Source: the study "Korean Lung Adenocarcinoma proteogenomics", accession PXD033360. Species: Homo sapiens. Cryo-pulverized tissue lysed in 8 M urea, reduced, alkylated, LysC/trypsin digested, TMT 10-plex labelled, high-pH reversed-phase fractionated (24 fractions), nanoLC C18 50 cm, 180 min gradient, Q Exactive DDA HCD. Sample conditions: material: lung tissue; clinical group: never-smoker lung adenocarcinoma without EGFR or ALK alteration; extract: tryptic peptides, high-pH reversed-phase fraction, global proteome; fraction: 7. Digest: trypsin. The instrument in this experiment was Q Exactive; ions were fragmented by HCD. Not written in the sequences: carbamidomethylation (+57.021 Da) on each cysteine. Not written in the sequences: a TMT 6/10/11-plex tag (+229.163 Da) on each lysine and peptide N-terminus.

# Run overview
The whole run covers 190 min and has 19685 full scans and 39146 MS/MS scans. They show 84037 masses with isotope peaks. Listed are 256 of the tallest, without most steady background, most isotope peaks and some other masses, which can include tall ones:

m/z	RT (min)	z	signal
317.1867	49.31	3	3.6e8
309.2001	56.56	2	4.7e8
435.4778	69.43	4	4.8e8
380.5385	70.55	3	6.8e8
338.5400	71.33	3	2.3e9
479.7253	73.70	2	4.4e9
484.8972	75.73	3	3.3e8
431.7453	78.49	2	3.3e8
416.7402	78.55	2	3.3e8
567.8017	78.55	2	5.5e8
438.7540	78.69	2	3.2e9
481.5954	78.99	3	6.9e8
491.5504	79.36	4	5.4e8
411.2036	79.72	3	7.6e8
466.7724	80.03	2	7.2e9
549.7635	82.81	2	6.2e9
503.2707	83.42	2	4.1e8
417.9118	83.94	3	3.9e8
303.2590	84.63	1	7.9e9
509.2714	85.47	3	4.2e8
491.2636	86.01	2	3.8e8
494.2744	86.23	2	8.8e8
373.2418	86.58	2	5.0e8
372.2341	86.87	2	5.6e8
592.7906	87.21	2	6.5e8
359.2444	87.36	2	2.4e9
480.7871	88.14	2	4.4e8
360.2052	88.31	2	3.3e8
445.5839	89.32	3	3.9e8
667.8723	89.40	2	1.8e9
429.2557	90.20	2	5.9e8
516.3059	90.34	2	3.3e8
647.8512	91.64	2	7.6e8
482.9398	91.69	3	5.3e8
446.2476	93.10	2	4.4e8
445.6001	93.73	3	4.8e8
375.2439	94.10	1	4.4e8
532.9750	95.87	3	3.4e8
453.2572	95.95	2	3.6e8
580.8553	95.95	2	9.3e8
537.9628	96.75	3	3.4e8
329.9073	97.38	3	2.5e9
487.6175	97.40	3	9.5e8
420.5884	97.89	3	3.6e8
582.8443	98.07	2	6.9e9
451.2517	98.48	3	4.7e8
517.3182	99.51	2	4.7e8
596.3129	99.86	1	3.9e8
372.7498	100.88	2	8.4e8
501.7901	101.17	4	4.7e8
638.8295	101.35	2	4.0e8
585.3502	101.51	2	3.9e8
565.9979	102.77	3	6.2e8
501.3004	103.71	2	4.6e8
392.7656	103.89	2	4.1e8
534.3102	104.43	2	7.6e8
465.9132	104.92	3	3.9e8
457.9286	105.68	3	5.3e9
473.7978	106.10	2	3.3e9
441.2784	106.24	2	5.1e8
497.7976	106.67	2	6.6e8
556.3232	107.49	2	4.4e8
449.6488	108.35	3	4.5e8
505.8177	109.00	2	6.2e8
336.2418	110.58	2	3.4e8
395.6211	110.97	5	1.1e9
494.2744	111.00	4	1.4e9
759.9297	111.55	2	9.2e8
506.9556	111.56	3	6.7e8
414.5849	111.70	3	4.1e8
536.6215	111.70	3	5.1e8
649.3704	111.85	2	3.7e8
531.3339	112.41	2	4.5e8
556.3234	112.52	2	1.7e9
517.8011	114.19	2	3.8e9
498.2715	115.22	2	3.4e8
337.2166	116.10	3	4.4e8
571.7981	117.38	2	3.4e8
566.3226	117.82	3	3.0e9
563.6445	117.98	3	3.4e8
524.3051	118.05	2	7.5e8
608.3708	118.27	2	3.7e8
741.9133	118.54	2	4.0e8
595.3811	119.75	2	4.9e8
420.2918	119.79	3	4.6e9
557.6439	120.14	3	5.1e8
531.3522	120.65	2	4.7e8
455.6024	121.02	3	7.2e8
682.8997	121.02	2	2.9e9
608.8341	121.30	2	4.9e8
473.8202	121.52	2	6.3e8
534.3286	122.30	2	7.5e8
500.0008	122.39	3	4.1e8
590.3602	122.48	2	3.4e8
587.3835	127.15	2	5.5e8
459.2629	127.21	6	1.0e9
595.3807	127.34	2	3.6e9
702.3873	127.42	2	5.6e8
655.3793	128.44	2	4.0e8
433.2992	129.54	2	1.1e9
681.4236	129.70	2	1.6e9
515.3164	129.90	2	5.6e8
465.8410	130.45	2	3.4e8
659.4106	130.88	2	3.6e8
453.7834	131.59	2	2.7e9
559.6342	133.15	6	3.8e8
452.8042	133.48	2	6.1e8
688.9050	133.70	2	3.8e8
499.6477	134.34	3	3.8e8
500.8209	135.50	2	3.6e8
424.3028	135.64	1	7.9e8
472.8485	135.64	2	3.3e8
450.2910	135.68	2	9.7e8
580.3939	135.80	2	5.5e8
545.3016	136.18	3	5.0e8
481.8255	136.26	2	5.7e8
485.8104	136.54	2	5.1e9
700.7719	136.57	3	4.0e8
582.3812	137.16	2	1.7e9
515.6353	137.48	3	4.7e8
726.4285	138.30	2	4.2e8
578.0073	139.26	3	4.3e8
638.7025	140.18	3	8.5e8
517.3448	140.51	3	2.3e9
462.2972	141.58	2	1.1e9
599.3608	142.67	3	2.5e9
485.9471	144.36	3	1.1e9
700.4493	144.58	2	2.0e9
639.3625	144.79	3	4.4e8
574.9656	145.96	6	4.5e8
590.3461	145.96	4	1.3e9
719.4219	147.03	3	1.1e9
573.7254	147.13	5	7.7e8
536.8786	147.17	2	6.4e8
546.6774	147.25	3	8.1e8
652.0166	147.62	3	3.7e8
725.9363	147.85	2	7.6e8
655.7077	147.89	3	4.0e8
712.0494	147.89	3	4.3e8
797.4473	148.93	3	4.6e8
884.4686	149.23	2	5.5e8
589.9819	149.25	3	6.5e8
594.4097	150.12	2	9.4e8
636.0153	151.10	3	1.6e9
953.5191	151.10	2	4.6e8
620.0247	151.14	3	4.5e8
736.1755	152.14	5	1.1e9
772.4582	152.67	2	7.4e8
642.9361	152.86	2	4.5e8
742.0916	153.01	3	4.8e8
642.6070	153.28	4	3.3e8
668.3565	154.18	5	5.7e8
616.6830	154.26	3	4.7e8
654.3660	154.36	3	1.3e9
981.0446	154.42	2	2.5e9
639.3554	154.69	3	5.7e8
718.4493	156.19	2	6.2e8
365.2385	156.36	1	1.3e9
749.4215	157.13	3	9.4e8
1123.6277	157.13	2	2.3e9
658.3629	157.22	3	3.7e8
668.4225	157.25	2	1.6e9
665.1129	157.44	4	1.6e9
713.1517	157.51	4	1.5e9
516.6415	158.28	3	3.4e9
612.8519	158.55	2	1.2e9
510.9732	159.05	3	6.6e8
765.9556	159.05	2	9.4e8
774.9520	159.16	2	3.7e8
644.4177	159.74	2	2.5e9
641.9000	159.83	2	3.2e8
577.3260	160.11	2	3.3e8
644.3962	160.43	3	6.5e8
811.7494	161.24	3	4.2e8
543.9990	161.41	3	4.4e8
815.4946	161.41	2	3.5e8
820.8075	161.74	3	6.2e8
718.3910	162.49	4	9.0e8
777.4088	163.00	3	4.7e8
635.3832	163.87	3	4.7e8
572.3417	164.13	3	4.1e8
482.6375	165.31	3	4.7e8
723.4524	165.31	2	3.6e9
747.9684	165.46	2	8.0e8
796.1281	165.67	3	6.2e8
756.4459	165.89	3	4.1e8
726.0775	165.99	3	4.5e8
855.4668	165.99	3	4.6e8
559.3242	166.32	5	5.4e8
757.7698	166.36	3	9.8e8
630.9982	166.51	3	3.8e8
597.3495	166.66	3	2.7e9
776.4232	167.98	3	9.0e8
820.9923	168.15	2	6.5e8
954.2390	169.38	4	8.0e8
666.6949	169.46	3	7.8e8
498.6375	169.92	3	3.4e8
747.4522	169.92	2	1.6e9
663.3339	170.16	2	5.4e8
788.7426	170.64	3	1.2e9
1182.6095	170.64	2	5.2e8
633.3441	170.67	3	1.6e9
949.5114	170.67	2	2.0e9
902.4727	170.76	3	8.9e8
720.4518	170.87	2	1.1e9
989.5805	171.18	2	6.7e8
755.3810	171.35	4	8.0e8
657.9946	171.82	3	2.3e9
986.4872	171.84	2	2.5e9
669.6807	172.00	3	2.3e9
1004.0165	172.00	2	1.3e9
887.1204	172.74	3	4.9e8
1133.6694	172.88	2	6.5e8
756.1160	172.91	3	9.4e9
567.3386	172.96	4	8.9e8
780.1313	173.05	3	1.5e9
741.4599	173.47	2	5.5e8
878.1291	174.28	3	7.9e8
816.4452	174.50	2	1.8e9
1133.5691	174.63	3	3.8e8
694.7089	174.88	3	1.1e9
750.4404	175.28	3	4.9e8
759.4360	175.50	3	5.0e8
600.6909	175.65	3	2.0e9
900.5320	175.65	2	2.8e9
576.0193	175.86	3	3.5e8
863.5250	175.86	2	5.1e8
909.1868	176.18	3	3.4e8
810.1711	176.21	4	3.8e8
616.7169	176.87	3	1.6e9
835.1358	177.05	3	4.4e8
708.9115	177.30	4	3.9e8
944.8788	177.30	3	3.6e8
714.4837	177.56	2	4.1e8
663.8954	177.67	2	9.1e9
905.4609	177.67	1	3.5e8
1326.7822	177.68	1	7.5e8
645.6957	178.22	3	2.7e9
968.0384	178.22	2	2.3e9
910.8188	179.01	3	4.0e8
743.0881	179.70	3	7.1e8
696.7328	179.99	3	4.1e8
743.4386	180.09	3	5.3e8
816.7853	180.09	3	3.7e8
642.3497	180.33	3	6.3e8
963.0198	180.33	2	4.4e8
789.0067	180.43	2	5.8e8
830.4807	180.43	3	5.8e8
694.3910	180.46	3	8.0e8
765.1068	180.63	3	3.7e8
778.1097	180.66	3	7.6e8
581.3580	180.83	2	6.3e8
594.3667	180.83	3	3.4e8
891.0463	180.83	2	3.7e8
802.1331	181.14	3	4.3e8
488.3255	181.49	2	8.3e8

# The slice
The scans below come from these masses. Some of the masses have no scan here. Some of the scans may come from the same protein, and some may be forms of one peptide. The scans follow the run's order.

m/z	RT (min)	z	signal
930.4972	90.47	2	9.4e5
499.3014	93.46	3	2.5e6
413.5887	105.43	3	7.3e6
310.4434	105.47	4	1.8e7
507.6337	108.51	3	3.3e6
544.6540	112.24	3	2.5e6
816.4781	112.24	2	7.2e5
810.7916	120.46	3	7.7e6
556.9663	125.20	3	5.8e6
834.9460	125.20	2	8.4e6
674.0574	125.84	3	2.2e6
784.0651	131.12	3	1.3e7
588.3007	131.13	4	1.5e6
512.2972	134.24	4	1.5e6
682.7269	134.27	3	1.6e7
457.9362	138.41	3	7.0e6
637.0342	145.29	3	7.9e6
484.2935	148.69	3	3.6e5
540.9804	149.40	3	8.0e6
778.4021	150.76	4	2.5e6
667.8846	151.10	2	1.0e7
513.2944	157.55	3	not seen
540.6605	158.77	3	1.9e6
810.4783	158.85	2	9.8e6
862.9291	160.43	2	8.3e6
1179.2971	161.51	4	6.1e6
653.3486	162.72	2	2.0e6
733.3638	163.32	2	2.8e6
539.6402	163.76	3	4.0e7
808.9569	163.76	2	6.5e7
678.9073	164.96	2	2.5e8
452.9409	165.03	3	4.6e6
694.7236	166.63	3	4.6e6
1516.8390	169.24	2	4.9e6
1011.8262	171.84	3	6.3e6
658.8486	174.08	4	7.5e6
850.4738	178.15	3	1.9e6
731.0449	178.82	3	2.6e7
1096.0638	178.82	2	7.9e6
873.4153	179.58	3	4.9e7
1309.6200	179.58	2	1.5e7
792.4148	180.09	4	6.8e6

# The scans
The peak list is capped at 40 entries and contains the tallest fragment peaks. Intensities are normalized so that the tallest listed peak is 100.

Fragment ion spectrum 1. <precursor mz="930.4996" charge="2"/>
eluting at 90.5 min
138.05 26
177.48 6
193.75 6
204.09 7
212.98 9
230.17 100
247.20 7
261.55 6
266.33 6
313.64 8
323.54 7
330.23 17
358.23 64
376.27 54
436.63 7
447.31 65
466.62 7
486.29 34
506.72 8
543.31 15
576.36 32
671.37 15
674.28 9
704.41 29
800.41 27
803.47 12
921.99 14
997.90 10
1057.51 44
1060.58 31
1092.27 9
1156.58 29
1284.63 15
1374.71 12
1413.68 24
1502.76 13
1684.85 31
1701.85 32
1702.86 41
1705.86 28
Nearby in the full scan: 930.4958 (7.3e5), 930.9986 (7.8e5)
Match: QQGQEEQVQEAK
Probability: 0.99
Protein: Ankyrin-1 (ANK1, P16157)
Assignments:
- y1+, 376.27
- y2+, 447.31
- y3+, 576.36
- y4+, 704.41
- y5+, 803.47
- y7+, 1060.58
- y10+, 1374.71
- y11+, 1502.76
- b1+, 358.23
- b2+, 486.29
- b3+, 543.31
- b4+, 671.37
- b5+, 800.41
- b7+, 1057.51
- b8+, 1156.58
- b9+, 1284.63
- b10+, 1413.68
- a1+, 330.23
- precursor-NH3++, 921.99
- whole tag, 230.17

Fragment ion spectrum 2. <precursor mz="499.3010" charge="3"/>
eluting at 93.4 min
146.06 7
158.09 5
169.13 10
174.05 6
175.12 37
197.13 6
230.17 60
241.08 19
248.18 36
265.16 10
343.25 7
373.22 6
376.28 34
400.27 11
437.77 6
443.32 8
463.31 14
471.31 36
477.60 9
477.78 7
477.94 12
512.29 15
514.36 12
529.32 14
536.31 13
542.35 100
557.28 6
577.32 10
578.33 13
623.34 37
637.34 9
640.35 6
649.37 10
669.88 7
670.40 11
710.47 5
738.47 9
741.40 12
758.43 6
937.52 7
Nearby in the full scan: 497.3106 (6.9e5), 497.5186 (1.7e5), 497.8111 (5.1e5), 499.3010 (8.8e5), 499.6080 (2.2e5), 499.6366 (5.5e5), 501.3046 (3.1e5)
Match: LGAAPVTQPTRR
Probability: 0.99
Protein: Collagen alpha-1(XVI) chain (COL16A1, Q07092)
Assignments:
- y1+, 175.12
- y4+, 529.32
- y4++, 265.16
- y6+, 758.43
- y8++, 477.78
- y11++, 577.32
- b1+, 343.25
- b2+, 400.27
- b3+, 471.31
- b4+, 542.35
- b6+, 738.47
- y1-NH3+, 158.09
- y4-NH3+, 512.29
- y5-NH3+, 640.35
- y6-NH3+, 741.40
- y8-NH3+, 937.52
- a3+, 443.32
- a4+, 514.36
- a6+, 710.47
- int. PV-CO, 169.13
- int. PV, 197.13
- whole tag, 230.17

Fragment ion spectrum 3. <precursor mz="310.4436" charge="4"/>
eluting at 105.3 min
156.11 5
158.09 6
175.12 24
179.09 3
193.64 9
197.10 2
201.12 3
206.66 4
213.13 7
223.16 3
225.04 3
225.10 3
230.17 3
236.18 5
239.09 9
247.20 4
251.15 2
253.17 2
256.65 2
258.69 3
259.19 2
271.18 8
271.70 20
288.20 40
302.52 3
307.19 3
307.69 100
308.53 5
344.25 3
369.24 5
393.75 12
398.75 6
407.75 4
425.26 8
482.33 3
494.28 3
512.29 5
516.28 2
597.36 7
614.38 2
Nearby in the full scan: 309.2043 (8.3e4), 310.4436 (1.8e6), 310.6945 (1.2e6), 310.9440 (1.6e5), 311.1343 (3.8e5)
Match: RLDLSHLR
Probability: 0.99
Protein: Rho guanine nucleotide exchange factor 1 (ARHGEF1, Q92888)
Assignments:
- y1+, 175.12
- y2+, 288.20
- y3+, 425.26
- y3++, 213.13
- y4+, 512.29
- y4++, 256.65
- b1++, 193.64
- b3+, 614.38
- b3++, 307.69
- b5++, 407.75
- y1-NH3+, 158.09
- y2-NH3+, 271.18
- y4-H2O+, 494.28
- b2-NH3+, 482.33
- b3-NH3+, 597.36
- b5-H2O++, 398.75
- int. SH-CO, 197.10
- int. LS, 201.12
- int. HL-CO, 223.16
- int. SH, 225.10
- int. HL, 251.15
- whole tag, 230.17

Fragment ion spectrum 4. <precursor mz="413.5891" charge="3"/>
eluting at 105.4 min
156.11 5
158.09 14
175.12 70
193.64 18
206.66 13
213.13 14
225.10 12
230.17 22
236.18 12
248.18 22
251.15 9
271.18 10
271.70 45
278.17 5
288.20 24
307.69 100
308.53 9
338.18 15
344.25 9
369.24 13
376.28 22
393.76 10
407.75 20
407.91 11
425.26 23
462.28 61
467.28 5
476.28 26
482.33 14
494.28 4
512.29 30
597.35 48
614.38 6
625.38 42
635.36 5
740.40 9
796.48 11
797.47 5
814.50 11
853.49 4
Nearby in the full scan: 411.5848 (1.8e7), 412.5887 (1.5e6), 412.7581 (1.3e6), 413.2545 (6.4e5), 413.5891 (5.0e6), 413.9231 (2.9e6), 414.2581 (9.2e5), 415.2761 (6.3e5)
The same neutral mass as scan 3, in a different charge state and at about the same time. The peaks in common include that scan's b3+, b3++, b5++, y1+, y2+, y3+, y3++ and y4+.
Match: RLDLSHLR
Probability: 0.99
Protein: Rho guanine nucleotide exchange factor 1 (ARHGEF1, Q92888)
Assignments:
- y1+, 175.12
- y2+, 288.20
- y3+, 425.26
- y3++, 213.13
- y4+, 512.29
- y5+, 625.38
- y6+, 740.40
- y7+, 853.49
- b1++, 193.64
- b3+, 614.38
- b3++, 307.69
- b5+, 814.50
- b5++, 407.75
- b6++, 476.28
- y1-NH3+, 158.09
- y2-NH3+, 271.18
- y4-H2O+, 494.28
- b2-NH3+, 482.33
- b3-NH3+, 597.35
- b5-H2O+, 796.48
- b5-NH3+, 797.47
- b6-H2O++, 467.28
- precursor-NH3+++, 407.91
- int. SH, 225.10
- int. HL, 251.15
- int. LSH, 338.18
- whole tag, 230.17

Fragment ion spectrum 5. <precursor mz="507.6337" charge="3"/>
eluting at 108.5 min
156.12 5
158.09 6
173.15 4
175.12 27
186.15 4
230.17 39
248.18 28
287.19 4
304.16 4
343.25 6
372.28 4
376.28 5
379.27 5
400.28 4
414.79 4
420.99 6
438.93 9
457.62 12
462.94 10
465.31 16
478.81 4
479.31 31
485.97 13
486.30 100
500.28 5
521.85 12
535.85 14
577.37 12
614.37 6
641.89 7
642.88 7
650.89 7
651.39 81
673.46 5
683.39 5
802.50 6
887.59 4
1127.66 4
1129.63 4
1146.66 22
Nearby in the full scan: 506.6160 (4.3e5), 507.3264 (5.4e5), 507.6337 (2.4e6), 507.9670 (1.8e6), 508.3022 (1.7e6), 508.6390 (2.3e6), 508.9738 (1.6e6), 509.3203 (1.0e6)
Match: GLKAELM(ox)ER
Probability: 0.99
Protein: Heterogeneous nuclear ribonucleoprotein U (HNRNPU, Q00839)
Assignments:
- y1+, 175.12
- y2+, 304.16
- b1+, 287.19
- b2+, 400.28
- b3++, 379.27
- b4++, 414.79
- b5++, 479.31
- b6++, 535.85
- y1-NH3+, 158.09
- y4-CH4SO+, 500.28
- a2+, 372.28
- precursor-CH4SO+++, 486.30
- whole tag, 230.17

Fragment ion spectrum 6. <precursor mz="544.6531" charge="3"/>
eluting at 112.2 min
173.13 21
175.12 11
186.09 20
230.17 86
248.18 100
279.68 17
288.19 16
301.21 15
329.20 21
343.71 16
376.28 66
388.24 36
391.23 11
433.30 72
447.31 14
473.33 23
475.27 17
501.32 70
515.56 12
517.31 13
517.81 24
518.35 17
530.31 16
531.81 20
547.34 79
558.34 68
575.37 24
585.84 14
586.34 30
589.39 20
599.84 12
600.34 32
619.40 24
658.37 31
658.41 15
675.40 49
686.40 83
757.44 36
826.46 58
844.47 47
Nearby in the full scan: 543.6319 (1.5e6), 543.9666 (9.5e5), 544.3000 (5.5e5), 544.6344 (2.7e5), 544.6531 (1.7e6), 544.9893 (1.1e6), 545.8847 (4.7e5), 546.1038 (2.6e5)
Match: ASLGQASIQNGK
Probability: 0.99
Protein: Serine/threonine-protein kinase MARK2 (MARK2, Q7KZI7)
Assignments:
- y1+, 376.28
- y2+, 433.30
- y3+, 547.34
- y4+, 675.40
- b1+, 301.21
- b2+, 388.24
- b3+, 501.32
- b4+, 558.34
- b5+, 686.40
- b6+, 757.44
- b7+, 844.47
- y3-NH3+, 530.31
- y4-NH3+, 658.37
- b7-H2O+, 826.46
- a3+, 473.33
- a5+, 658.41
- int. GQ, 186.09
- whole tag, 230.17

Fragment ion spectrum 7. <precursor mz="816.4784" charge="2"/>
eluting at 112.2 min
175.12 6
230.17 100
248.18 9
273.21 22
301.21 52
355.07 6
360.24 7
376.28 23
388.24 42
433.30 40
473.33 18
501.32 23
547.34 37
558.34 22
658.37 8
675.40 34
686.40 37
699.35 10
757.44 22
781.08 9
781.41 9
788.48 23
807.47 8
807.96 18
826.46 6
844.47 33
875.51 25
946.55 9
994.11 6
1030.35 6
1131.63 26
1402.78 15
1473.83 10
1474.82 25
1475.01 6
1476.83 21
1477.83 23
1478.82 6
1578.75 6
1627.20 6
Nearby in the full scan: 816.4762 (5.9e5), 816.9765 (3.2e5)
The same neutral mass as scan 6, in a different charge state and at about the same time. Recurring here: scan 6's b4+, b5+, b6+, b7+, y1+, y2+, y3+ and y4+.
Match: ASLGQASIQNGK
Probability: 0.99
Protein: Serine/threonine-protein kinase MARK2 (MARK2, Q7KZI7)
Assignments:
- y1+, 376.28
- y2+, 433.30
- y3+, 547.34
- y4+, 675.40
- y5+, 788.48
- y6+, 875.51
- y7+, 946.55
- y9+, 1131.63
- b1+, 301.21
- b2+, 388.24
- b3+, 501.32
- b4+, 558.34
- b5+, 686.40
- b6+, 757.44
- b7+, 844.47
- y4-NH3+, 658.37
- b7-H2O+, 826.46
- a1+, 273.21
- a2+, 360.24
- a3+, 473.33
- precursor-H2O++, 807.47
- precursor-NH3++, 807.96
- whole tag, 230.17

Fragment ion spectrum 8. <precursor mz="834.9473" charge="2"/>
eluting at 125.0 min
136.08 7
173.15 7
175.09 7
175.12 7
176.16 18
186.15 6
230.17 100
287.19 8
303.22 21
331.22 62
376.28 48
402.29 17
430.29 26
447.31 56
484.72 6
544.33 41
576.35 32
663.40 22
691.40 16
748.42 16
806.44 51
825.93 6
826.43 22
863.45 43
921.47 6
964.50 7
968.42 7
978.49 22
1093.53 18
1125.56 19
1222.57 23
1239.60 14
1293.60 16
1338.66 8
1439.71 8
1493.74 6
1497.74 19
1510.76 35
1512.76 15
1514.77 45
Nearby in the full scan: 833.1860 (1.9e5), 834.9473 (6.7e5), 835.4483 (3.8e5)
Match: TVNFGDTEEAK
Probability: 0.99
Protein: Alpha-1-antitrypsin (SERPINA1, P01009)
Assignments:
- y1+, 376.28
- y2+, 447.31
- y3+, 576.35
- y5+, 806.44
- y6+, 921.47
- y7+, 978.49
- y8+, 1125.56
- y9+, 1239.60
- y10+, 1338.66
- b1+, 331.22
- b2+, 430.29
- b3+, 544.33
- b4+, 691.40
- b5+, 748.42
- b6+, 863.45
- b7+, 964.50
- b8+, 1093.53
- b9+, 1222.57
- b10+, 1293.60
- a1+, 303.22
- a2+, 402.29
- a4+, 663.40
- precursor-H2O++, 825.93
- precursor-NH3++, 826.43
- whole tag, 230.17

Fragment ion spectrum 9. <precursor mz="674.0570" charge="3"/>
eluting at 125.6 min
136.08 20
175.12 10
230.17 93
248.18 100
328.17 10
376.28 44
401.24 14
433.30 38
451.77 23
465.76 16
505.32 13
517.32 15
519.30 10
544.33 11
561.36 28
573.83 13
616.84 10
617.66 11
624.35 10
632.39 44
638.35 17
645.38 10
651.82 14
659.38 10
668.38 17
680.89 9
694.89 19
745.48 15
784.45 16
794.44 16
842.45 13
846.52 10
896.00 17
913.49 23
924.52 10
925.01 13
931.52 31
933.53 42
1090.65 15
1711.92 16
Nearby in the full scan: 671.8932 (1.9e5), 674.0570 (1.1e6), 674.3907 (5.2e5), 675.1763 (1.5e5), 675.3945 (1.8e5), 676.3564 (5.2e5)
Match: SSLQREPFTIAQGK
Probability: 0.99
Protein: Protein DEK (DEK, P35659)
Assignments:
- y1+, 376.28
- y2+, 433.30
- y3+, 561.36
- y4+, 632.39
- y5+, 745.48
- y6+, 846.52
- y8+, 1090.65
- b3+, 517.32
- b4+, 645.38
- b5++, 401.24
- b6++, 465.76
- b9++, 638.35
- b10++, 694.89
- b12++, 794.44
- y3-NH3+, 544.33
- b5-NH3+, 784.45
- b6-NH3+, 913.49
- precursor-NH3+++, 668.38
- whole tag, 230.17

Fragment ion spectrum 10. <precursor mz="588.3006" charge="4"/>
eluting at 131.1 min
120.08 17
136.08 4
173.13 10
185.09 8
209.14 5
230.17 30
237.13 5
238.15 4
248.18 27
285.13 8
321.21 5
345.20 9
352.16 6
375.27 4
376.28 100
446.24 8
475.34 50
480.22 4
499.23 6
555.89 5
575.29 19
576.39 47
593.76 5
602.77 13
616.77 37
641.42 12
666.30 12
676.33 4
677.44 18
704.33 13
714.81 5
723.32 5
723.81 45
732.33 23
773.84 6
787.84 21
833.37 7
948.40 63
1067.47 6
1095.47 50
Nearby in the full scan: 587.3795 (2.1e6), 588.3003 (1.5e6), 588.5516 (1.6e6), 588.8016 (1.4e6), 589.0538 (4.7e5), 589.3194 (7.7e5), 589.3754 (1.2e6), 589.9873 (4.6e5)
Match: DTEEEDFHVDQVTTVK
Probability: 0.99
Protein: Alpha-1-antitrypsin (SERPINA1, P01009)
Assignments:
- y1+, 376.28
- y2+, 475.34
- y3+, 576.39
- y4+, 677.44
- b1+, 345.20
- b2+, 446.24
- b3+, 575.29
- b4+, 704.33
- b5+, 833.37
- b6+, 948.40
- b7+, 1095.47
- b8++, 616.77
- b9++, 666.30
- b10++, 723.81
- b11++, 787.84
- b10-H2O++, 714.81
- a4+, 676.33
- a7+, 1067.47
- int. HV-CO, 209.14
- int. HV, 237.13
- int. FH, 285.13
- int. HVD, 352.16
- int. HVDQ, 480.22
- int. DFHV, 499.23
- F immonium, 120.08
- whole tag, 230.17

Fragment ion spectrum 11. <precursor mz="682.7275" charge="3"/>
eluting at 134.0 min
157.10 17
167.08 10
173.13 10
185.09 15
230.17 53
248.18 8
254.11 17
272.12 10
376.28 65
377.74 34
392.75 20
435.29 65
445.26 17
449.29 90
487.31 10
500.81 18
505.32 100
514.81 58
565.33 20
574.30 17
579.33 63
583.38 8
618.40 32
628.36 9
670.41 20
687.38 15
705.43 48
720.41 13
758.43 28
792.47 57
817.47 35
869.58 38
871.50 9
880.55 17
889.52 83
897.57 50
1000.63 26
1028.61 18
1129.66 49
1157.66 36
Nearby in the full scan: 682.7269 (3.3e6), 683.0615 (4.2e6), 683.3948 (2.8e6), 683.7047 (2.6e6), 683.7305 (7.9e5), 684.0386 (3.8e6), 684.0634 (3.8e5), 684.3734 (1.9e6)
Match: RITSPLMEPSSIEK
Probability: 0.99
Protein: Proteasome subunit alpha type-5 (PSMA5, P28066)
Assignments:
- y1+, 376.28
- y2+, 505.32
- y3+, 618.40
- y4+, 705.43
- y5+, 792.47
- y6+, 889.52
- y6++, 445.26
- b5++, 392.75
- b6+, 897.57
- b6++, 449.29
- b7+, 1028.61
- b7++, 514.81
- b8+, 1157.66
- b8++, 579.33
- y2-H2O+, 487.31
- y6-H2O+, 871.50
- b3-NH3+, 583.38
- b4-NH3+, 670.41
- b6-NH3+, 880.55
- a6+, 869.58
- a8+, 1129.66
- int. SP-CO, 157.10
- int. SP-H2O, 167.08
- int. SP, 185.09
- int. PSS-H2O, 254.11
- int. PSS, 272.12
- whole tag, 230.17
Further peaks fit a co-eluting peptide: AASDIAMTELPPTHPIR (3+), giving b4+ 574.30, y6+ 720.41, b6+ 758.43, y7+ 817.47

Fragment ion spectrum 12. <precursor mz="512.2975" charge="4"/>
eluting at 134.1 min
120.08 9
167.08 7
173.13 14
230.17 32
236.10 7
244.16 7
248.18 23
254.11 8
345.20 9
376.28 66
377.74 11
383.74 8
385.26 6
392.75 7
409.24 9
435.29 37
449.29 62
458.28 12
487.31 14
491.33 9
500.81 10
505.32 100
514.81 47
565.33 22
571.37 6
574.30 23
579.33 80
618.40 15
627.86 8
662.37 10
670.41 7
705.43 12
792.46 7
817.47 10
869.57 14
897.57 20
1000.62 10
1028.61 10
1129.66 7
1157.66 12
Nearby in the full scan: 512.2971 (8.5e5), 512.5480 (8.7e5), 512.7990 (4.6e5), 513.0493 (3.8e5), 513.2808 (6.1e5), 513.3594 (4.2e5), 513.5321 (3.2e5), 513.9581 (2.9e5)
The same neutral mass as scan 11, at another charge and at about the same time. The peaks in common include that scan's b7++, b8+, b8++, y1+, y2+, y3+, y4+ and y5+.
Match: RITSPLMEPSSIEK
Probability: 0.99
Protein: Proteasome subunit alpha type-5 (PSMA5, P28066)
Assignments:
- y1+, 376.28
- y2+, 505.32
- y3+, 618.40
- y4+, 705.43
- y5+, 792.46
- b5++, 392.75
- b6+, 897.57
- b6++, 449.29
- b7+, 1028.61
- b7++, 514.81
- b8+, 1157.66
- b8++, 579.33
- b9++, 627.86
- y2-H2O+, 487.31
- y2-H2O++, 244.16
- b4-NH3+, 670.41
- b5-H2O++, 383.74
- b10-H2O++, 662.37
- a6+, 869.57
- a7+, 1000.62
- a8+, 1129.66
- whole tag, 230.17

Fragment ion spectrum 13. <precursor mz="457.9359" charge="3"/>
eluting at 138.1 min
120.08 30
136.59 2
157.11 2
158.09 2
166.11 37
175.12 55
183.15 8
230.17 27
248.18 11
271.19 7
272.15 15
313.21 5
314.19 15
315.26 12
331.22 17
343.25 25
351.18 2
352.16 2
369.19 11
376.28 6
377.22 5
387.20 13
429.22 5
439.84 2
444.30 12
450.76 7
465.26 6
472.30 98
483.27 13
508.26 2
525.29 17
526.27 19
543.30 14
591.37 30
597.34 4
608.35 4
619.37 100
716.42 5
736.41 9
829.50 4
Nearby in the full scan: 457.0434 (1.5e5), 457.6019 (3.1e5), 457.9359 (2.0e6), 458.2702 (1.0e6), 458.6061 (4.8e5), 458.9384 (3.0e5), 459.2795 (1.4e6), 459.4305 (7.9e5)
Match: IEFPLPDRR
Probability: 0.99
Protein: 26S proteasome regulatory subunit 6B (PSMC4, P43686)
Assignments:
- y1+, 175.12
- y2+, 331.22
- y2++, 166.11
- y4+, 543.30
- y4++, 272.15
- y6++, 377.22
- y7++, 450.76
- b1+, 343.25
- b2+, 472.30
- b3+, 619.37
- b4+, 716.42
- b5+, 829.50
- y1-H2O+, 157.11
- y1-NH3+, 158.09
- y2-H2O+, 313.21
- y2-NH3+, 314.19
- y3-NH3+, 429.22
- y4-H2O+, 525.29
- y4-NH3+, 526.27
- y6-NH3+, 736.41
- a1+, 315.26
- a2+, 444.30
- a3+, 591.37
- int. PDR, 369.19
- F immonium, 120.08
- whole tag, 230.17

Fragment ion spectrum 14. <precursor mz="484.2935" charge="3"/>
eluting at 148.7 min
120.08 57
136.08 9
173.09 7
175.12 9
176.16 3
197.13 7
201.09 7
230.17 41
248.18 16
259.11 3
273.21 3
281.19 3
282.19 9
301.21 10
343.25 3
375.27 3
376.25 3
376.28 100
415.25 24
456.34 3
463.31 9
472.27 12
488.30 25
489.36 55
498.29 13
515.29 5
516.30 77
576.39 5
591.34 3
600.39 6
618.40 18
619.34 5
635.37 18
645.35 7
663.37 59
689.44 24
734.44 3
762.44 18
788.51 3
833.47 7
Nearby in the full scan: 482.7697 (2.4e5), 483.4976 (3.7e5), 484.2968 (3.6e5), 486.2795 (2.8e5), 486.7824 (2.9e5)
Match: ANTFVAELK
Probability: 0.99
Protein: Malate dehydrogenase, mitochondrial (MDH2, P40926)
Assignments:
- y1+, 376.28
- y2+, 489.36
- y3+, 618.40
- y4+, 689.44
- y5+, 788.51
- b1+, 301.21
- b2+, 415.25
- b3+, 516.30
- b4+, 663.37
- b5+, 762.44
- b6+, 833.47
- y3-H2O+, 600.39
- b3-H2O+, 498.29
- b4-H2O+, 645.35
- a1+, 273.21
- a3+, 488.30
- a4+, 635.37
- a5+, 734.44
- int. AE-CO, 173.09
- int. AE, 201.09
- F immonium, 120.08
- whole tag, 230.17

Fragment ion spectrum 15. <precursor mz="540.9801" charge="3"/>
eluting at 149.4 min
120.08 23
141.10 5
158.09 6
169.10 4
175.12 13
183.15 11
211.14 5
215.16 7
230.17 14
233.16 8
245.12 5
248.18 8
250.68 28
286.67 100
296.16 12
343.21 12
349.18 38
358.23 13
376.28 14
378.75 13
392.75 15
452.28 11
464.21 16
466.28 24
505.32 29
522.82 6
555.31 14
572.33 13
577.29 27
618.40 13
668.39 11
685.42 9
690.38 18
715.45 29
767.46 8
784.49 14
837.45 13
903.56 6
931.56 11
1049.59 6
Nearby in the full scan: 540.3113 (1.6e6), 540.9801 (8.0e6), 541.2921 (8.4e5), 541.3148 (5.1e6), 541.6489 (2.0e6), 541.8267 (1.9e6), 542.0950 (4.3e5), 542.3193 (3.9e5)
Match: RADLVFIIDSSR
Probability: 0.99
Protein: Matrilin-2 (MATN2, O00339)
Assignments:
- y1+, 175.12
- y3+, 349.18
- y4+, 464.21
- y5+, 577.29
- y6+, 690.38
- y7+, 837.45
- y9+, 1049.59
- b3+, 572.33
- b3++, 286.67
- b4+, 685.42
- b4++, 343.21
- b5+, 784.49
- b5++, 392.75
- b6+, 931.56
- b6++, 466.28
- b7++, 522.82
- y1-NH3+, 158.09
- y2-NH3+, 245.12
- b3-NH3+, 555.31
- b4-NH3+, 668.39
- b5-NH3+, 767.46
- a6+, 903.56
- F immonium, 120.08
- whole tag, 230.17

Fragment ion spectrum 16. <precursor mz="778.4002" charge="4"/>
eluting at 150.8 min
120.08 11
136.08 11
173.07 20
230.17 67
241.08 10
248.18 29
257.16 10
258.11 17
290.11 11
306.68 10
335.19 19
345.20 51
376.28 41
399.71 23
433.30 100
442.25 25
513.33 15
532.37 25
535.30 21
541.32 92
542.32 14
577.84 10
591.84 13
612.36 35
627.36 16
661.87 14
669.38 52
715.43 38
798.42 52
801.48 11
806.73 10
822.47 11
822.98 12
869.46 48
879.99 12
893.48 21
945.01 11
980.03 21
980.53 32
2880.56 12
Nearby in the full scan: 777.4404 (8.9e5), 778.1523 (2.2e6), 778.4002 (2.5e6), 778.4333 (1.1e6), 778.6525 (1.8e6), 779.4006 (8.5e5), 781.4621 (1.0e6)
Match: unidentified

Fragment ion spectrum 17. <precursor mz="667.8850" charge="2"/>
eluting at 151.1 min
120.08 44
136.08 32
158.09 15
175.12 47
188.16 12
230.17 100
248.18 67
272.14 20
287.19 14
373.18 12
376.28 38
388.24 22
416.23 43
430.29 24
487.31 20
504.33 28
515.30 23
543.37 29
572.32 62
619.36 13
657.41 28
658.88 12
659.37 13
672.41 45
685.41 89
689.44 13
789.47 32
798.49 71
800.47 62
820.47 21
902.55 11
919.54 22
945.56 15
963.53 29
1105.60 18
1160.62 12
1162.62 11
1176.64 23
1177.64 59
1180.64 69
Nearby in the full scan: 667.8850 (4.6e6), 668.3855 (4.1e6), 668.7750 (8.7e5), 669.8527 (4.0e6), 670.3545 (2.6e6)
Match: GEVGLLFTNR
Probability: 0.99
Protein: mRNA turnover protein 4 homolog (MRTO4, Q9UKD2)
Assignments:
- y1+, 175.12
- y7+, 820.47
- y8+, 919.54
- b1+, 287.19
- b2+, 416.23
- b3+, 515.30
- b4+, 572.32
- b5+, 685.41
- b6+, 798.49
- b7+, 945.56
- y1-NH3+, 158.09
- y2-NH3+, 272.14
- y3-NH3+, 373.18
- a2+, 388.24
- a3+, 487.31
- a5+, 657.41
- precursor-H2O++, 658.88
- precursor-NH3++, 659.37
- F immonium, 120.08
- whole tag, 230.17

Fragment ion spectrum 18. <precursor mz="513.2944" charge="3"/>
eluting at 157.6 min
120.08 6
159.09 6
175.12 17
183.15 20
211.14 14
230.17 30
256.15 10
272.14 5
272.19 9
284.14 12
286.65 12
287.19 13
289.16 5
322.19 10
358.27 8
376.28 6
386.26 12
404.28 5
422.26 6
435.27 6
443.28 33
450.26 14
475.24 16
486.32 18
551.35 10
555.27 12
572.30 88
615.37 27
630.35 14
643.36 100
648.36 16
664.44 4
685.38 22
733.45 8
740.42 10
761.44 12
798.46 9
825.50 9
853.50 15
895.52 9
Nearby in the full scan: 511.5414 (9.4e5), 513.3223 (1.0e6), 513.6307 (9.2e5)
Match: GVGAEPLLPWNR
Probability: 0.99
Protein: 5'-3' exoribonuclease 2 (XRN2, Q9H0D6)
Assignments:
- y1+, 175.12
- y2+, 289.16
- y3+, 475.24
- y4+, 572.30
- y4++, 286.65
- y5+, 685.38
- y6+, 798.46
- y7+, 895.52
- b1+, 287.19
- b2+, 386.26
- b3+, 443.28
- b5+, 643.36
- b6+, 740.42
- b7+, 853.50
- y2-NH3+, 272.14
- y4-NH3+, 555.27
- a2+, 358.27
- a5+, 615.37
- a7+, 825.50
- int. PL-CO, 183.15
- int. PL, 211.14
- int. PW-CO, 256.15
- int. PW, 284.14
- W immonium, 159.09
- whole tag, 230.17

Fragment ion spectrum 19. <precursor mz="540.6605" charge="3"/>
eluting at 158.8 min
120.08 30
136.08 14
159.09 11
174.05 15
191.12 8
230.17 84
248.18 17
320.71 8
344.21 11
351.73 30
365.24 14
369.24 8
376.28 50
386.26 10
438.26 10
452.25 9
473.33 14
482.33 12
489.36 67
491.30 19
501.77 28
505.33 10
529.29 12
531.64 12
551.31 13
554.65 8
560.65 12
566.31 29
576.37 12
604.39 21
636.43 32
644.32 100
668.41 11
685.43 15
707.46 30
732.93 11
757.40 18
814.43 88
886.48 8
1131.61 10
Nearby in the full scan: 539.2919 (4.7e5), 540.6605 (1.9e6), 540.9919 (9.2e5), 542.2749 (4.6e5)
Match: NGQDLGVAFKI
Probability: 0.90
Protein: Heterogeneous nuclear ribonucleoprotein U (HNRNPU, Q00839)
Assignments:
- y2+, 489.36
- y3+, 636.43
- y4+, 707.46
- b1+, 344.21
- b3+, 529.29
- b4+, 644.32
- b5+, 757.40
- b6+, 814.43
- int. FK, 505.33
- int. AFK, 576.37
- F immonium, 120.08
- whole tag, 230.17

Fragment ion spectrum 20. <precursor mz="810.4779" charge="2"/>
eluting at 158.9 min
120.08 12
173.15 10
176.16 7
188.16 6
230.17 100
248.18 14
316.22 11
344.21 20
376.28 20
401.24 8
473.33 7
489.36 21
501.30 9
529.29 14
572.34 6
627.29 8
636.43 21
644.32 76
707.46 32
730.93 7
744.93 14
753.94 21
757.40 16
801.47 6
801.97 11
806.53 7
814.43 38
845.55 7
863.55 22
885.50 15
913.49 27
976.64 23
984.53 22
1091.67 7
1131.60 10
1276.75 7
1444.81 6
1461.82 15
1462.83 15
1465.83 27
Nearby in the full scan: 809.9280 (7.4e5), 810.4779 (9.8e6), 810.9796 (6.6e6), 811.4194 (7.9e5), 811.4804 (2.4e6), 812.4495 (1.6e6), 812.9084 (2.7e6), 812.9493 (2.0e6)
The same neutral mass as scan 19, in a different charge state and at about the same time. The peaks in common include scan 19's b1+, b3+, b4+, b5+, b6+, y2+, y3+ and y4+.
Match: NGQDLGVAFKI
Probability: 0.99
Protein: Heterogeneous nuclear ribonucleoprotein U (HNRNPU, Q00839)
Assignments:
- y2+, 489.36
- y3+, 636.43
- y4+, 707.46
- y5+, 806.53
- y6+, 863.55
- y7+, 976.64
- y8+, 1091.67
- y10+, 1276.75
- b1+, 344.21
- b2+, 401.24
- b3+, 529.29
- b4+, 644.32
- b5+, 757.40
- b6+, 814.43
- b7+, 913.49
- b8+, 984.53
- b9+, 1131.60
- b10++, 744.93
- b4-NH3+, 627.29
- a1+, 316.22
- a3+, 501.30
- a7+, 885.50
- precursor-H2O++, 801.47
- precursor-NH3++, 801.97
- F immonium, 120.08
- whole tag, 230.17

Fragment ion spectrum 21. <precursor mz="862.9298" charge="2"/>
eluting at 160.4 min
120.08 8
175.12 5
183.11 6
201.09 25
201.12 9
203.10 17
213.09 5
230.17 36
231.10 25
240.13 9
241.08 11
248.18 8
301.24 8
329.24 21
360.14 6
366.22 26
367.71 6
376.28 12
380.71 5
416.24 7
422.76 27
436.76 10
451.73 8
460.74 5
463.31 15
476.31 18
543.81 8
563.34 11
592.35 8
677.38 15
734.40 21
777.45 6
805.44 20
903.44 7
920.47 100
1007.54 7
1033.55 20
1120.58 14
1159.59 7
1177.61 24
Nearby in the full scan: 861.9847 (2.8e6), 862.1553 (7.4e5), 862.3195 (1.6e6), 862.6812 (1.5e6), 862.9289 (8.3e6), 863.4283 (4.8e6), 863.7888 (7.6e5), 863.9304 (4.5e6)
Match: VFSNGADLSGVTEEA
Probability: 0.99
Protein: Alpha-1-antitrypsin (SERPINA1, P01009)
Assignments:
- b1+, 329.24
- b2+, 476.31
- b3+, 563.34
- b4+, 677.38
- b5+, 734.40
- b6+, 805.44
- b7+, 920.47
- b8+, 1033.55
- b9+, 1120.58
- b10+, 1177.61
- y2-H2O+, 201.09
- b7-NH3+, 903.44
- b10-H2O+, 1159.59
- a1+, 301.24
- a6+, 777.45
- int. LS-H2O, 183.11
- int. LS, 201.12
- int. TE-CO, 203.10
- int. TE-H2O, 213.09
- int. TE, 231.10
- int. TEE, 360.14
- F immonium, 120.08
- whole tag, 230.17

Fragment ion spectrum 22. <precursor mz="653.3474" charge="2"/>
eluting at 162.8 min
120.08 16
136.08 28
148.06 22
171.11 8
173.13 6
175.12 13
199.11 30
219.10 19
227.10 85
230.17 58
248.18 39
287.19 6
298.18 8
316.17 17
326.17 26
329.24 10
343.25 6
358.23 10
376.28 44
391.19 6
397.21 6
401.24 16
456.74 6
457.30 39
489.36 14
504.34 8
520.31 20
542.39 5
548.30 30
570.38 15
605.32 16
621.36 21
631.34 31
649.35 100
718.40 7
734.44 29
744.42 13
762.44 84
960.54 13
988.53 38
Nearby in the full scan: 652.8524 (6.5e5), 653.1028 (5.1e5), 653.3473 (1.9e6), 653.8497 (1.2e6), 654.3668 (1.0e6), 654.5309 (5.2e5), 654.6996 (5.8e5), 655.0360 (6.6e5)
Match: GNFTLPEVAE
Probability: 0.99
Protein: Heterogeneous nuclear ribonucleoprotein U (HNRNPU, Q00839)
Assignments:
- y1+, 148.06
- y2+, 219.10
- b1+, 287.19
- b2+, 401.24
- b3+, 548.30
- b4+, 649.35
- b5+, 762.44
- b7+, 988.53
- b4-H2O+, 631.34
- b5-H2O+, 744.42
- a3+, 520.31
- a4+, 621.36
- a5+, 734.44
- a7+, 960.54
- int. VA, 171.11
- int. PE-CO, 199.11
- int. PE, 227.10
- int. PEV, 326.17
- int. PEVA, 397.21
- F immonium, 120.08
- whole tag, 230.17

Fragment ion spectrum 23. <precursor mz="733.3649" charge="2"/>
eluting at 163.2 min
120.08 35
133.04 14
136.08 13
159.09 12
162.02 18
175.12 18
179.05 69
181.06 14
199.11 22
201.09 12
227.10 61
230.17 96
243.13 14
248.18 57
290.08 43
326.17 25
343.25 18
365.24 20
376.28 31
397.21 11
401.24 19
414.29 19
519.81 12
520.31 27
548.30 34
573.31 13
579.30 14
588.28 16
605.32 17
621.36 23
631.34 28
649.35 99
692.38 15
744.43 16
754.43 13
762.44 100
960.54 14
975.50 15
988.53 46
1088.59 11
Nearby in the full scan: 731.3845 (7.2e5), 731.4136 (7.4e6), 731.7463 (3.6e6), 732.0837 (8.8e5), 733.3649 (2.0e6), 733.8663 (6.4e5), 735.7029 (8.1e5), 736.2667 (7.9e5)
Compared with scan 22, the neutral mass is about 160.04 Da heavier. The peaks in common include that scan's b2+, b3+, b4+, b5+ and b7+.
Match: GNFTLPEVAEC
Probability: 0.99
Protein: Heterogeneous nuclear ribonucleoprotein U (HNRNPU, Q00839)
Assignments:
- y1+, 179.05
- b2+, 401.24
- b3+, 548.30
- b4+, 649.35
- b5+, 762.44
- b7+, 988.53
- y2-H2O+, 290.08
- b4-H2O+, 631.34
- b5-H2O+, 744.43
- a3+, 520.31
- a4+, 621.36
- a7+, 960.54
- int. PE-CO, 199.11
- int. AE, 201.09
- int. PE, 227.10
- int. PEV, 326.17
- int. PEVA, 397.21
- F immonium, 120.08
- C(cam) immonium, 133.04
- whole tag, 230.17

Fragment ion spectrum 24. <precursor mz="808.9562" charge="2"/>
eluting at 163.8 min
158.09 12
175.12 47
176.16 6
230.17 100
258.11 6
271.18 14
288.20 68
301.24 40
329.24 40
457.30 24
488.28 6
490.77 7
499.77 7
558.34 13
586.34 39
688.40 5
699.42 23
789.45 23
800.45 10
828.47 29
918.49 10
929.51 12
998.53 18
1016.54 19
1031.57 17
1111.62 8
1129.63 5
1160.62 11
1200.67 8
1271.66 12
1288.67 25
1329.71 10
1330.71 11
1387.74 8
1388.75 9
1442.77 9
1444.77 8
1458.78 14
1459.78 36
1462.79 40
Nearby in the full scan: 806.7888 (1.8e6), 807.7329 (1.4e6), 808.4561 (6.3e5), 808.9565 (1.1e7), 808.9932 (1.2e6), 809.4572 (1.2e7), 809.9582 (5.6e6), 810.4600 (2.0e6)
Match: VQELETSLAELR
Probability: 0.99
Protein: Golgin subfamily A member 2 (GOLGA2, Q08379)
Assignments:
- y1+, 175.12
- y2+, 288.20
- y4+, 488.28
- y6+, 688.40
- y7+, 789.45
- y8+, 918.49
- y9+, 1031.57
- y10+, 1160.62
- y11+, 1288.67
- b1+, 329.24
- b2+, 457.30
- b3+, 586.34
- b4+, 699.42
- b5+, 828.47
- b6+, 929.51
- b7+, 1016.54
- b8+, 1129.63
- b9+, 1200.67
- b10+, 1329.71
- y1-NH3+, 158.09
- y2-NH3+, 271.18
- y11-NH3+, 1271.66
- b7-H2O+, 998.53
- b8-H2O+, 1111.62
- a1+, 301.24
- a3+, 558.34
- int. QE, 258.11
- whole tag, 230.17
- b10+ 13C, 1330.71

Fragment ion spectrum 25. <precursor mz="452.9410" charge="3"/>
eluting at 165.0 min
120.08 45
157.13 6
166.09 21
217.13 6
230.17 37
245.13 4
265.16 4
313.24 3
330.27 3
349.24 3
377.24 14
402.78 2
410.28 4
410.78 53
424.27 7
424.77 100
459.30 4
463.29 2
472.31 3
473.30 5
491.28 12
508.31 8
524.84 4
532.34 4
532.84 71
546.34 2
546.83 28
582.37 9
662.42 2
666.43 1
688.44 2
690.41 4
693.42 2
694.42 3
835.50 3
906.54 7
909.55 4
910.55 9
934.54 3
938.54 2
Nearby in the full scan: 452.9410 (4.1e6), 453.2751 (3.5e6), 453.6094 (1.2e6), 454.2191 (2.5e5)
Match: FNKPFVF
Probability: 0.99
Protein: Alpha-1-antitrypsin (SERPINA1, P01009)
Assignments:
- y1+, 166.09
- y2+, 265.16
- b1+, 377.24
- b2+, 491.28
- b3++, 424.77
- b4++, 473.30
- b5++, 546.83
- a1+, 349.24
- a2+, 463.29
- int. PF-CO, 217.13
- int. PF, 245.13
- int. NK, 472.31
- F immonium, 120.08
- whole tag, 230.17

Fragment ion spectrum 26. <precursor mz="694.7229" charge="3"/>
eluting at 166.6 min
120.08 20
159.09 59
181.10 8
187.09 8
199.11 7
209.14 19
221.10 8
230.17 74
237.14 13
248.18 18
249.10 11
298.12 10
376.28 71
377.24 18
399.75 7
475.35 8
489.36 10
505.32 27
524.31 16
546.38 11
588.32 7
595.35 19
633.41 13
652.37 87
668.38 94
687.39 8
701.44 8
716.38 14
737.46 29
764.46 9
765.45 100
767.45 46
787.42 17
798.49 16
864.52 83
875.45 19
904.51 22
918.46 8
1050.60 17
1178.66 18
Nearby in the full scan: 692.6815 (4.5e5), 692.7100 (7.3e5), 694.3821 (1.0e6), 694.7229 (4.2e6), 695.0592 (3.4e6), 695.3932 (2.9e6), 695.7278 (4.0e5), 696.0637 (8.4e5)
Match: FFAGIVWQHVYEK
Probability: 0.99
Protein: RAC-alpha serine/threonine-protein kinase (AKT1, P31749)
Assignments:
- y1+, 376.28
- y2+, 505.32
- y3+, 668.38
- y4+, 767.45
- y5+, 904.51
- b1+, 377.24
- b2+, 524.31
- b3+, 595.35
- b4+, 652.37
- b5+, 765.45
- b6+, 864.52
- b7+, 1050.60
- b8+, 1178.66
- a5+, 737.46
- int. HV-CO, 209.14
- int. HV, 237.14
- F immonium, 120.08
- W immonium, 159.09
- whole tag, 230.17

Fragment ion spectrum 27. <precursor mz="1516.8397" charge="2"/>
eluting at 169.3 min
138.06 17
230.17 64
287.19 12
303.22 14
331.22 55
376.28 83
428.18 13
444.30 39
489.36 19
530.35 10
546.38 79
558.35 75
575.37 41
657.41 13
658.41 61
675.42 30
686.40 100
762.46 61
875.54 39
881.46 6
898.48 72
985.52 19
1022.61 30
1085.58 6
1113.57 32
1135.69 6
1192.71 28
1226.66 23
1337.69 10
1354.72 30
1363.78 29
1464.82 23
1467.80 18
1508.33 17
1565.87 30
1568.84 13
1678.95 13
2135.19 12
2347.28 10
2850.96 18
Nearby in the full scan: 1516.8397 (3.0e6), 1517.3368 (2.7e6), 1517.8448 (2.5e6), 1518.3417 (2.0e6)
Match: TLNQPDSQLQLTTGNGLFLSEGLK
Probability: 0.99
Protein: Alpha-1-antitrypsin (SERPINA1, P01009)
Assignments:
- y1+, 376.28
- y2+, 489.36
- y3+, 546.38
- y4+, 675.42
- y5+, 762.46
- y6+, 875.54
- y7+, 1022.61
- y8+, 1135.69
- y9+, 1192.71
- y11+, 1363.78
- y12+, 1464.82
- y13+, 1565.87
- y14+, 1678.95
- y18+, 2135.19
- y20+, 2347.28
- b1+, 331.22
- b2+, 444.30
- b3+, 558.35
- b4+, 686.40
- b6+, 898.48
- b7+, 985.52
- b8+, 1113.57
- b9+, 1226.66
- b10+, 1354.72
- b11+, 1467.80
- b12+, 1568.84
- y4-H2O+, 657.41
- b6-NH3+, 881.46
- b10-NH3+, 1337.69
- a1+, 303.22
- a3+, 530.35
- a4+, 658.41
- a8+, 1085.58
- precursor-NH3++, 1508.33
- int. QPDS, 428.18
- whole tag, 230.17

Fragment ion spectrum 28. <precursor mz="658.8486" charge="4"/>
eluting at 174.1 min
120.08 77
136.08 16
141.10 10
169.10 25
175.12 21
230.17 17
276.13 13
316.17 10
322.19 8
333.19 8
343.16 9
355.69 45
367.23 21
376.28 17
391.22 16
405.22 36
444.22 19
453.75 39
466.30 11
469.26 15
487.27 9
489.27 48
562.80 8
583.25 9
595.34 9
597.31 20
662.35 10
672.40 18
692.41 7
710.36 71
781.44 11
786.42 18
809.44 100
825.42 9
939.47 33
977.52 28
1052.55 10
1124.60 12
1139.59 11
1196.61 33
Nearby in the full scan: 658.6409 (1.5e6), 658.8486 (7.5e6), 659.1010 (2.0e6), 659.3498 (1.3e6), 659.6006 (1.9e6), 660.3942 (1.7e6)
Match: HVEDVPAFQALGSLNDLQFFR
Probability: 0.99
Protein: Zinc-alpha-2-glycoprotein (AZGP1, P25311)
Assignments:
- y1+, 175.12
- y2+, 322.19
- y3+, 469.26
- y4+, 597.31
- y6+, 825.42
- y7+, 939.47
- y8+, 1052.55
- y9+, 1139.59
- y10+, 1196.61
- b1+, 367.23
- b2+, 466.30
- b3+, 595.34
- b4++, 355.69
- b5+, 809.44
- b5++, 405.22
- b6++, 453.75
- b7+, 977.52
- b7++, 489.27
- b8+, 1124.60
- b8++, 562.80
- b10++, 662.35
- a5+, 781.44
- int. PA-CO, 141.10
- int. PA, 169.10
- int. FQ, 276.13
- int. PAF, 316.17
- int. LND, 343.16
- int. PAFQ, 444.22
- F immonium, 120.08
- whole tag, 230.17

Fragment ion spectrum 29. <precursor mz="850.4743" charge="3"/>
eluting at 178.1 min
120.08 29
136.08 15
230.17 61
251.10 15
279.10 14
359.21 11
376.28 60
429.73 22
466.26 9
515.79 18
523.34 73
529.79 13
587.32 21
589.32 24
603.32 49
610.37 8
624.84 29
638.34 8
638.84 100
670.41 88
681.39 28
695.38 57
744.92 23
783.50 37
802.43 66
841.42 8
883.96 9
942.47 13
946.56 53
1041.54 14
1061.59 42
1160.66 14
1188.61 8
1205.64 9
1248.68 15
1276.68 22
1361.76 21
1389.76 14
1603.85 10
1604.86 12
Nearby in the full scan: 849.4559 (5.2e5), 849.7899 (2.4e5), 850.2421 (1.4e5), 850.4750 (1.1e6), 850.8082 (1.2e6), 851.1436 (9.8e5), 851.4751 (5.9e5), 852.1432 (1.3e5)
Match: ELDRDTVFALVN(deam)YIFFK
Probability: 0.99
Protein: Alpha-1-antitrypsin (SERPINA1, P01009)
Assignments:
- y1+, 376.28
- y2+, 523.34
- y3+, 670.41
- y4+, 783.50
- y5+, 946.56
- y6+, 1061.59
- y7+, 1160.66
- b1+, 359.21
- b3+, 587.32
- b5++, 429.73
- b7++, 529.79
- b8+, 1205.64
- b8++, 603.32
- b9+, 1276.68
- b9++, 638.84
- b10+, 1389.76
- b10++, 695.38
- b11++, 744.92
- b12+, 1603.85
- b12++, 802.43
- b13++, 883.96
- b5-NH3+, 841.42
- b6-NH3+, 942.47
- b7-NH3+, 1041.54
- b8-NH3+, 1188.61
- a9+, 1248.68
- a10+, 1361.76
- int. N(deam)Y-CO, 251.10
- int. N(deam)Y, 279.10
- F immonium, 120.08
- Y immonium, 136.08
- whole tag, 230.17
- b12+ 13C, 1604.86

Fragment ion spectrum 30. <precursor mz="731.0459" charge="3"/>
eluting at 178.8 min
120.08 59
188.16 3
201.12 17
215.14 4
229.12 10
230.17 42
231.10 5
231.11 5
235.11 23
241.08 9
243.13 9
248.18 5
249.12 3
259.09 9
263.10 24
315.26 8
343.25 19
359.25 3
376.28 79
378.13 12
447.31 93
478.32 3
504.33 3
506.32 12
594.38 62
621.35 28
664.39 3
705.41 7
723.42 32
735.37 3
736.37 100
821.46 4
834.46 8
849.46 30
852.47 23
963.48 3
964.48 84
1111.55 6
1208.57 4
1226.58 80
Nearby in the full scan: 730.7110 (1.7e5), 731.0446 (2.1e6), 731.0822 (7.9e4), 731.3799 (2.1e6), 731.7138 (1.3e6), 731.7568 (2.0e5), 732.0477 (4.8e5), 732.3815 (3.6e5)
Match: LYDDIDFDIEEFAK
Probability: 0.99
Protein: Cytosolic non-specific dipeptidase (CNDP2, Q96KP4)
Assignments:
- y1+, 376.28
- y2+, 447.31
- y3+, 594.38
- y4+, 723.42
- y5+, 852.47
- b1+, 343.25
- b2+, 506.32
- b3+, 621.35
- b4+, 736.37
- b5+, 849.46
- b6+, 964.48
- b7+, 1111.55
- b8+, 1226.58
- y1-NH3+, 359.25
- y4-H2O+, 705.41
- y5-H2O+, 834.46
- b8-H2O+, 1208.57
- a1+, 315.26
- a2+, 478.32
- a5+, 821.46
- int. DI-CO, 201.12
- int. IE-CO, 215.14
- int. DI, 229.12
- int. EE-CO, 231.10
- int. DF-CO, 235.11
- int. EE-H2O, 241.08
- int. IE, 243.13
- int. EE, 259.09
- int. DF, 263.10
- int. DFD, 378.13
- F immonium, 120.08
- whole tag, 230.17

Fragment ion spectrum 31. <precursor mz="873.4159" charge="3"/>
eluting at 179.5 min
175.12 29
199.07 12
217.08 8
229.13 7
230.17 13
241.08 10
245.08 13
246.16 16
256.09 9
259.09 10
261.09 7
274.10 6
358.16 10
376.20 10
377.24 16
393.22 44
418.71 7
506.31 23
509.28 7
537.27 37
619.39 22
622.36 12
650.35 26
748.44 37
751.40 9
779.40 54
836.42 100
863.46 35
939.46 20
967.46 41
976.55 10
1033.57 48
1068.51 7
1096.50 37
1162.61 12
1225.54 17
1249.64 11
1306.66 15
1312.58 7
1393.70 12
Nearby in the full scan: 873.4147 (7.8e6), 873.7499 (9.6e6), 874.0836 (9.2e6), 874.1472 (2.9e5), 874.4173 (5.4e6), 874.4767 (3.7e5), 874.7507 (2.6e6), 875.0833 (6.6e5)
Match: FCLEGMEESGSEGLDELIFAR
Probability: 0.99
Protein: Cytosolic non-specific dipeptidase (CNDP2, Q96KP4)
Assignments:
- y1+, 175.12
- y2+, 246.16
- y3+, 393.22
- y4+, 506.31
- y5+, 619.39
- y6+, 748.44
- y7+, 863.46
- y8+, 976.55
- y9+, 1033.57
- y10+, 1162.61
- y11+, 1249.64
- y12+, 1306.66
- y13+, 1393.70
- b1+, 377.24
- b2+, 537.27
- b3+, 650.35
- b4+, 779.40
- b5+, 836.42
- b6+, 967.46
- b7+, 1096.50
- b8+, 1225.54
- b9+, 1312.58
- y2-NH3+, 229.13
- y3-NH3+, 376.20
- a2+, 509.28
- a3+, 622.36
- a4+, 751.40
- a6+, 939.46
- a7+, 1068.51
- int. ES-H2O, 199.07
- int. ES, 217.08
- int. EE-H2O, 241.08
- int. DE, 245.08
- int. ESG-H2O, 256.09
- int. EE, 259.09
- int. ME, 261.09
- int. ESG, 274.10
- int. LDE, 358.16
- whole tag, 230.17

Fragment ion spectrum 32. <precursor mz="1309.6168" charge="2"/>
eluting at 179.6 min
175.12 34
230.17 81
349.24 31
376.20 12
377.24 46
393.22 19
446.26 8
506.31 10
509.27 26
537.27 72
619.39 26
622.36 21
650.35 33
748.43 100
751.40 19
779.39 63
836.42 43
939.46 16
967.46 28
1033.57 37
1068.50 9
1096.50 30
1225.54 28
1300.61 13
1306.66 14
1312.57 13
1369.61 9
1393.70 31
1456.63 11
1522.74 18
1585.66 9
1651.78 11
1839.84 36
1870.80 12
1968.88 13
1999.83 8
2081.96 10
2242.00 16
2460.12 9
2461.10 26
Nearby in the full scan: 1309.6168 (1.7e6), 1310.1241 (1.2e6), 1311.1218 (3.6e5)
Same neutral mass as scan 31, in a different charge state and at about the same time. Recurring here: that scan's y1+, y3+, y4+, y5+, y6+, y9+, y12+ and y13+.
Match: FCLEGMEESGSEGLDELIFAR
Probability: 0.99
Protein: Cytosolic non-specific dipeptidase (CNDP2, Q96KP4)
Assignments:
- y1+, 175.12
- y3+, 393.22
- y4+, 506.31
- y5+, 619.39
- y6+, 748.43
- y9+, 1033.57
- y12+, 1306.66
- y13+, 1393.70
- y14+, 1522.74
- y15+, 1651.78
- y17+, 1839.84
- y18+, 1968.88
- y19+, 2081.96
- y20+, 2242.00
- b1+, 377.24
- b2+, 537.27
- b3+, 650.35
- b4+, 779.39
- b5+, 836.42
- b6+, 967.46
- b7+, 1096.50
- b8+, 1225.54
- b9+, 1312.57
- b10+, 1369.61
- b11+, 1456.63
- b12+, 1585.66
- b15+, 1870.80
- b16+, 1999.83
- y3-NH3+, 376.20
- a1+, 349.24
- a2+, 509.27
- a3+, 622.36
- a4+, 751.40
- a6+, 939.46
- precursor-H2O++, 1300.61
- whole tag, 230.17

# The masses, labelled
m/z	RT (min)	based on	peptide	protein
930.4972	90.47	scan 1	QQGQEEQVQEAK	ANK1
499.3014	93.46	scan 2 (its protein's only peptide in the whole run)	LGAAPVTQPTRR	COL16A1 (rests on one peptide)
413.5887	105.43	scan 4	RLDLSHLR	ARHGEF1
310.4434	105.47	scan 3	RLDLSHLR	ARHGEF1
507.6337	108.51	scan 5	GLKAELM(ox)ER	HNRNPU
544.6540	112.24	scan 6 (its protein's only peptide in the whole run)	ASLGQASIQNGK	MARK2 (rests on one peptide)
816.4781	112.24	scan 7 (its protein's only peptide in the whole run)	ASLGQASIQNGK	MARK2 (rests on one peptide)
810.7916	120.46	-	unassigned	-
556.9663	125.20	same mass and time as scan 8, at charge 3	TVNFGDTEEAK	SERPINA1
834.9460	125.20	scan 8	TVNFGDTEEAK	SERPINA1
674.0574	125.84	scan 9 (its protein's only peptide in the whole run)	SSLQREPFTIAQGK	DEK (rests on one peptide)
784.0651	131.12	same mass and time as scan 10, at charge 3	DTEEEDFHVDQVTTVK	SERPINA1
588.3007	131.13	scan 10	DTEEEDFHVDQVTTVK	SERPINA1
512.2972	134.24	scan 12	RITSPLMEPSSIEK	PSMA5
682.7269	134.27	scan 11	RITSPLMEPSSIEK	PSMA5
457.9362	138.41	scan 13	IEFPLPDRR	PSMC4
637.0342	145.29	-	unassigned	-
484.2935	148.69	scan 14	ANTFVAELK	MDH2
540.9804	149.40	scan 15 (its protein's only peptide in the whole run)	RADLVFIIDSSR	MATN2 (rests on one peptide)
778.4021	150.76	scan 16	unassigned	-
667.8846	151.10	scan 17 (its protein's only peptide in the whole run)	GEVGLLFTNR	MRTO4 (rests on one peptide)
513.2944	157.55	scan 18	GVGAEPLLPWNR	XRN2
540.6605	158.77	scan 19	NGQDLGVAFKI	HNRNPU
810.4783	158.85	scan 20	NGQDLGVAFKI	HNRNPU
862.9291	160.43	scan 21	VFSNGADLSGVTEEA	SERPINA1
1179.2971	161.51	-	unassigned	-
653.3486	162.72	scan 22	GNFTLPEVAE	HNRNPU
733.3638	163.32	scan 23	GNFTLPEVAEC	HNRNPU
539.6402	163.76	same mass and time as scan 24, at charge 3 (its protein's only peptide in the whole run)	VQELETSLAELR	GOLGA2 (rests on one peptide)
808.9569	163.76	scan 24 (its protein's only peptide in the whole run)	VQELETSLAELR	GOLGA2 (rests on one peptide)
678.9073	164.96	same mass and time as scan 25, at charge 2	FNKPFVF	SERPINA1
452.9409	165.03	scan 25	FNKPFVF	SERPINA1
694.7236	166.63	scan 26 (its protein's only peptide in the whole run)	FFAGIVWQHVYEK	AKT1 (rests on one peptide)
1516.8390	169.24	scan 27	TLNQPDSQLQLTTGNGLFLSEGLK	SERPINA1
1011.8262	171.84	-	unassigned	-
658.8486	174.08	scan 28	HVEDVPAFQALGSLNDLQFFR	AZGP1
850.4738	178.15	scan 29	ELDRDTVFALVN(deam)YIFFK	SERPINA1
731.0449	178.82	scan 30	LYDDIDFDIEEFAK	CNDP2
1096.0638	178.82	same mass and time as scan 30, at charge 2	LYDDIDFDIEEFAK	CNDP2
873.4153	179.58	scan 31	FCLEGMEESGSEGLDELIFAR	CNDP2
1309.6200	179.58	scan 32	FCLEGMEESGSEGLDELIFAR	CNDP2
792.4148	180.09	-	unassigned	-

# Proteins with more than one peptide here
- Scans 5, 19, 20, 22 and 23: 4 peptides of Heterogeneous nuclear ribonucleoprotein U (HNRNPU, Q00839). These scans cover residues 29-37, 424-434 and 638-648 of its 825 residues.
- Scans 8, 10, 21, 25, 27 and 29: 6 peptides of Alpha-1-antitrypsin (SERPINA1, P01009). These scans cover residues 126-149, 168-178, 199-215, 226-241, 335-349 and 390-396 of its 418 residues.
- Scans 30, 31 and 32: 2 peptides of Cytosolic non-specific dipeptidase (CNDP2, Q96KP4). These scans cover residues 160-180 and 276-289 of its 475 residues.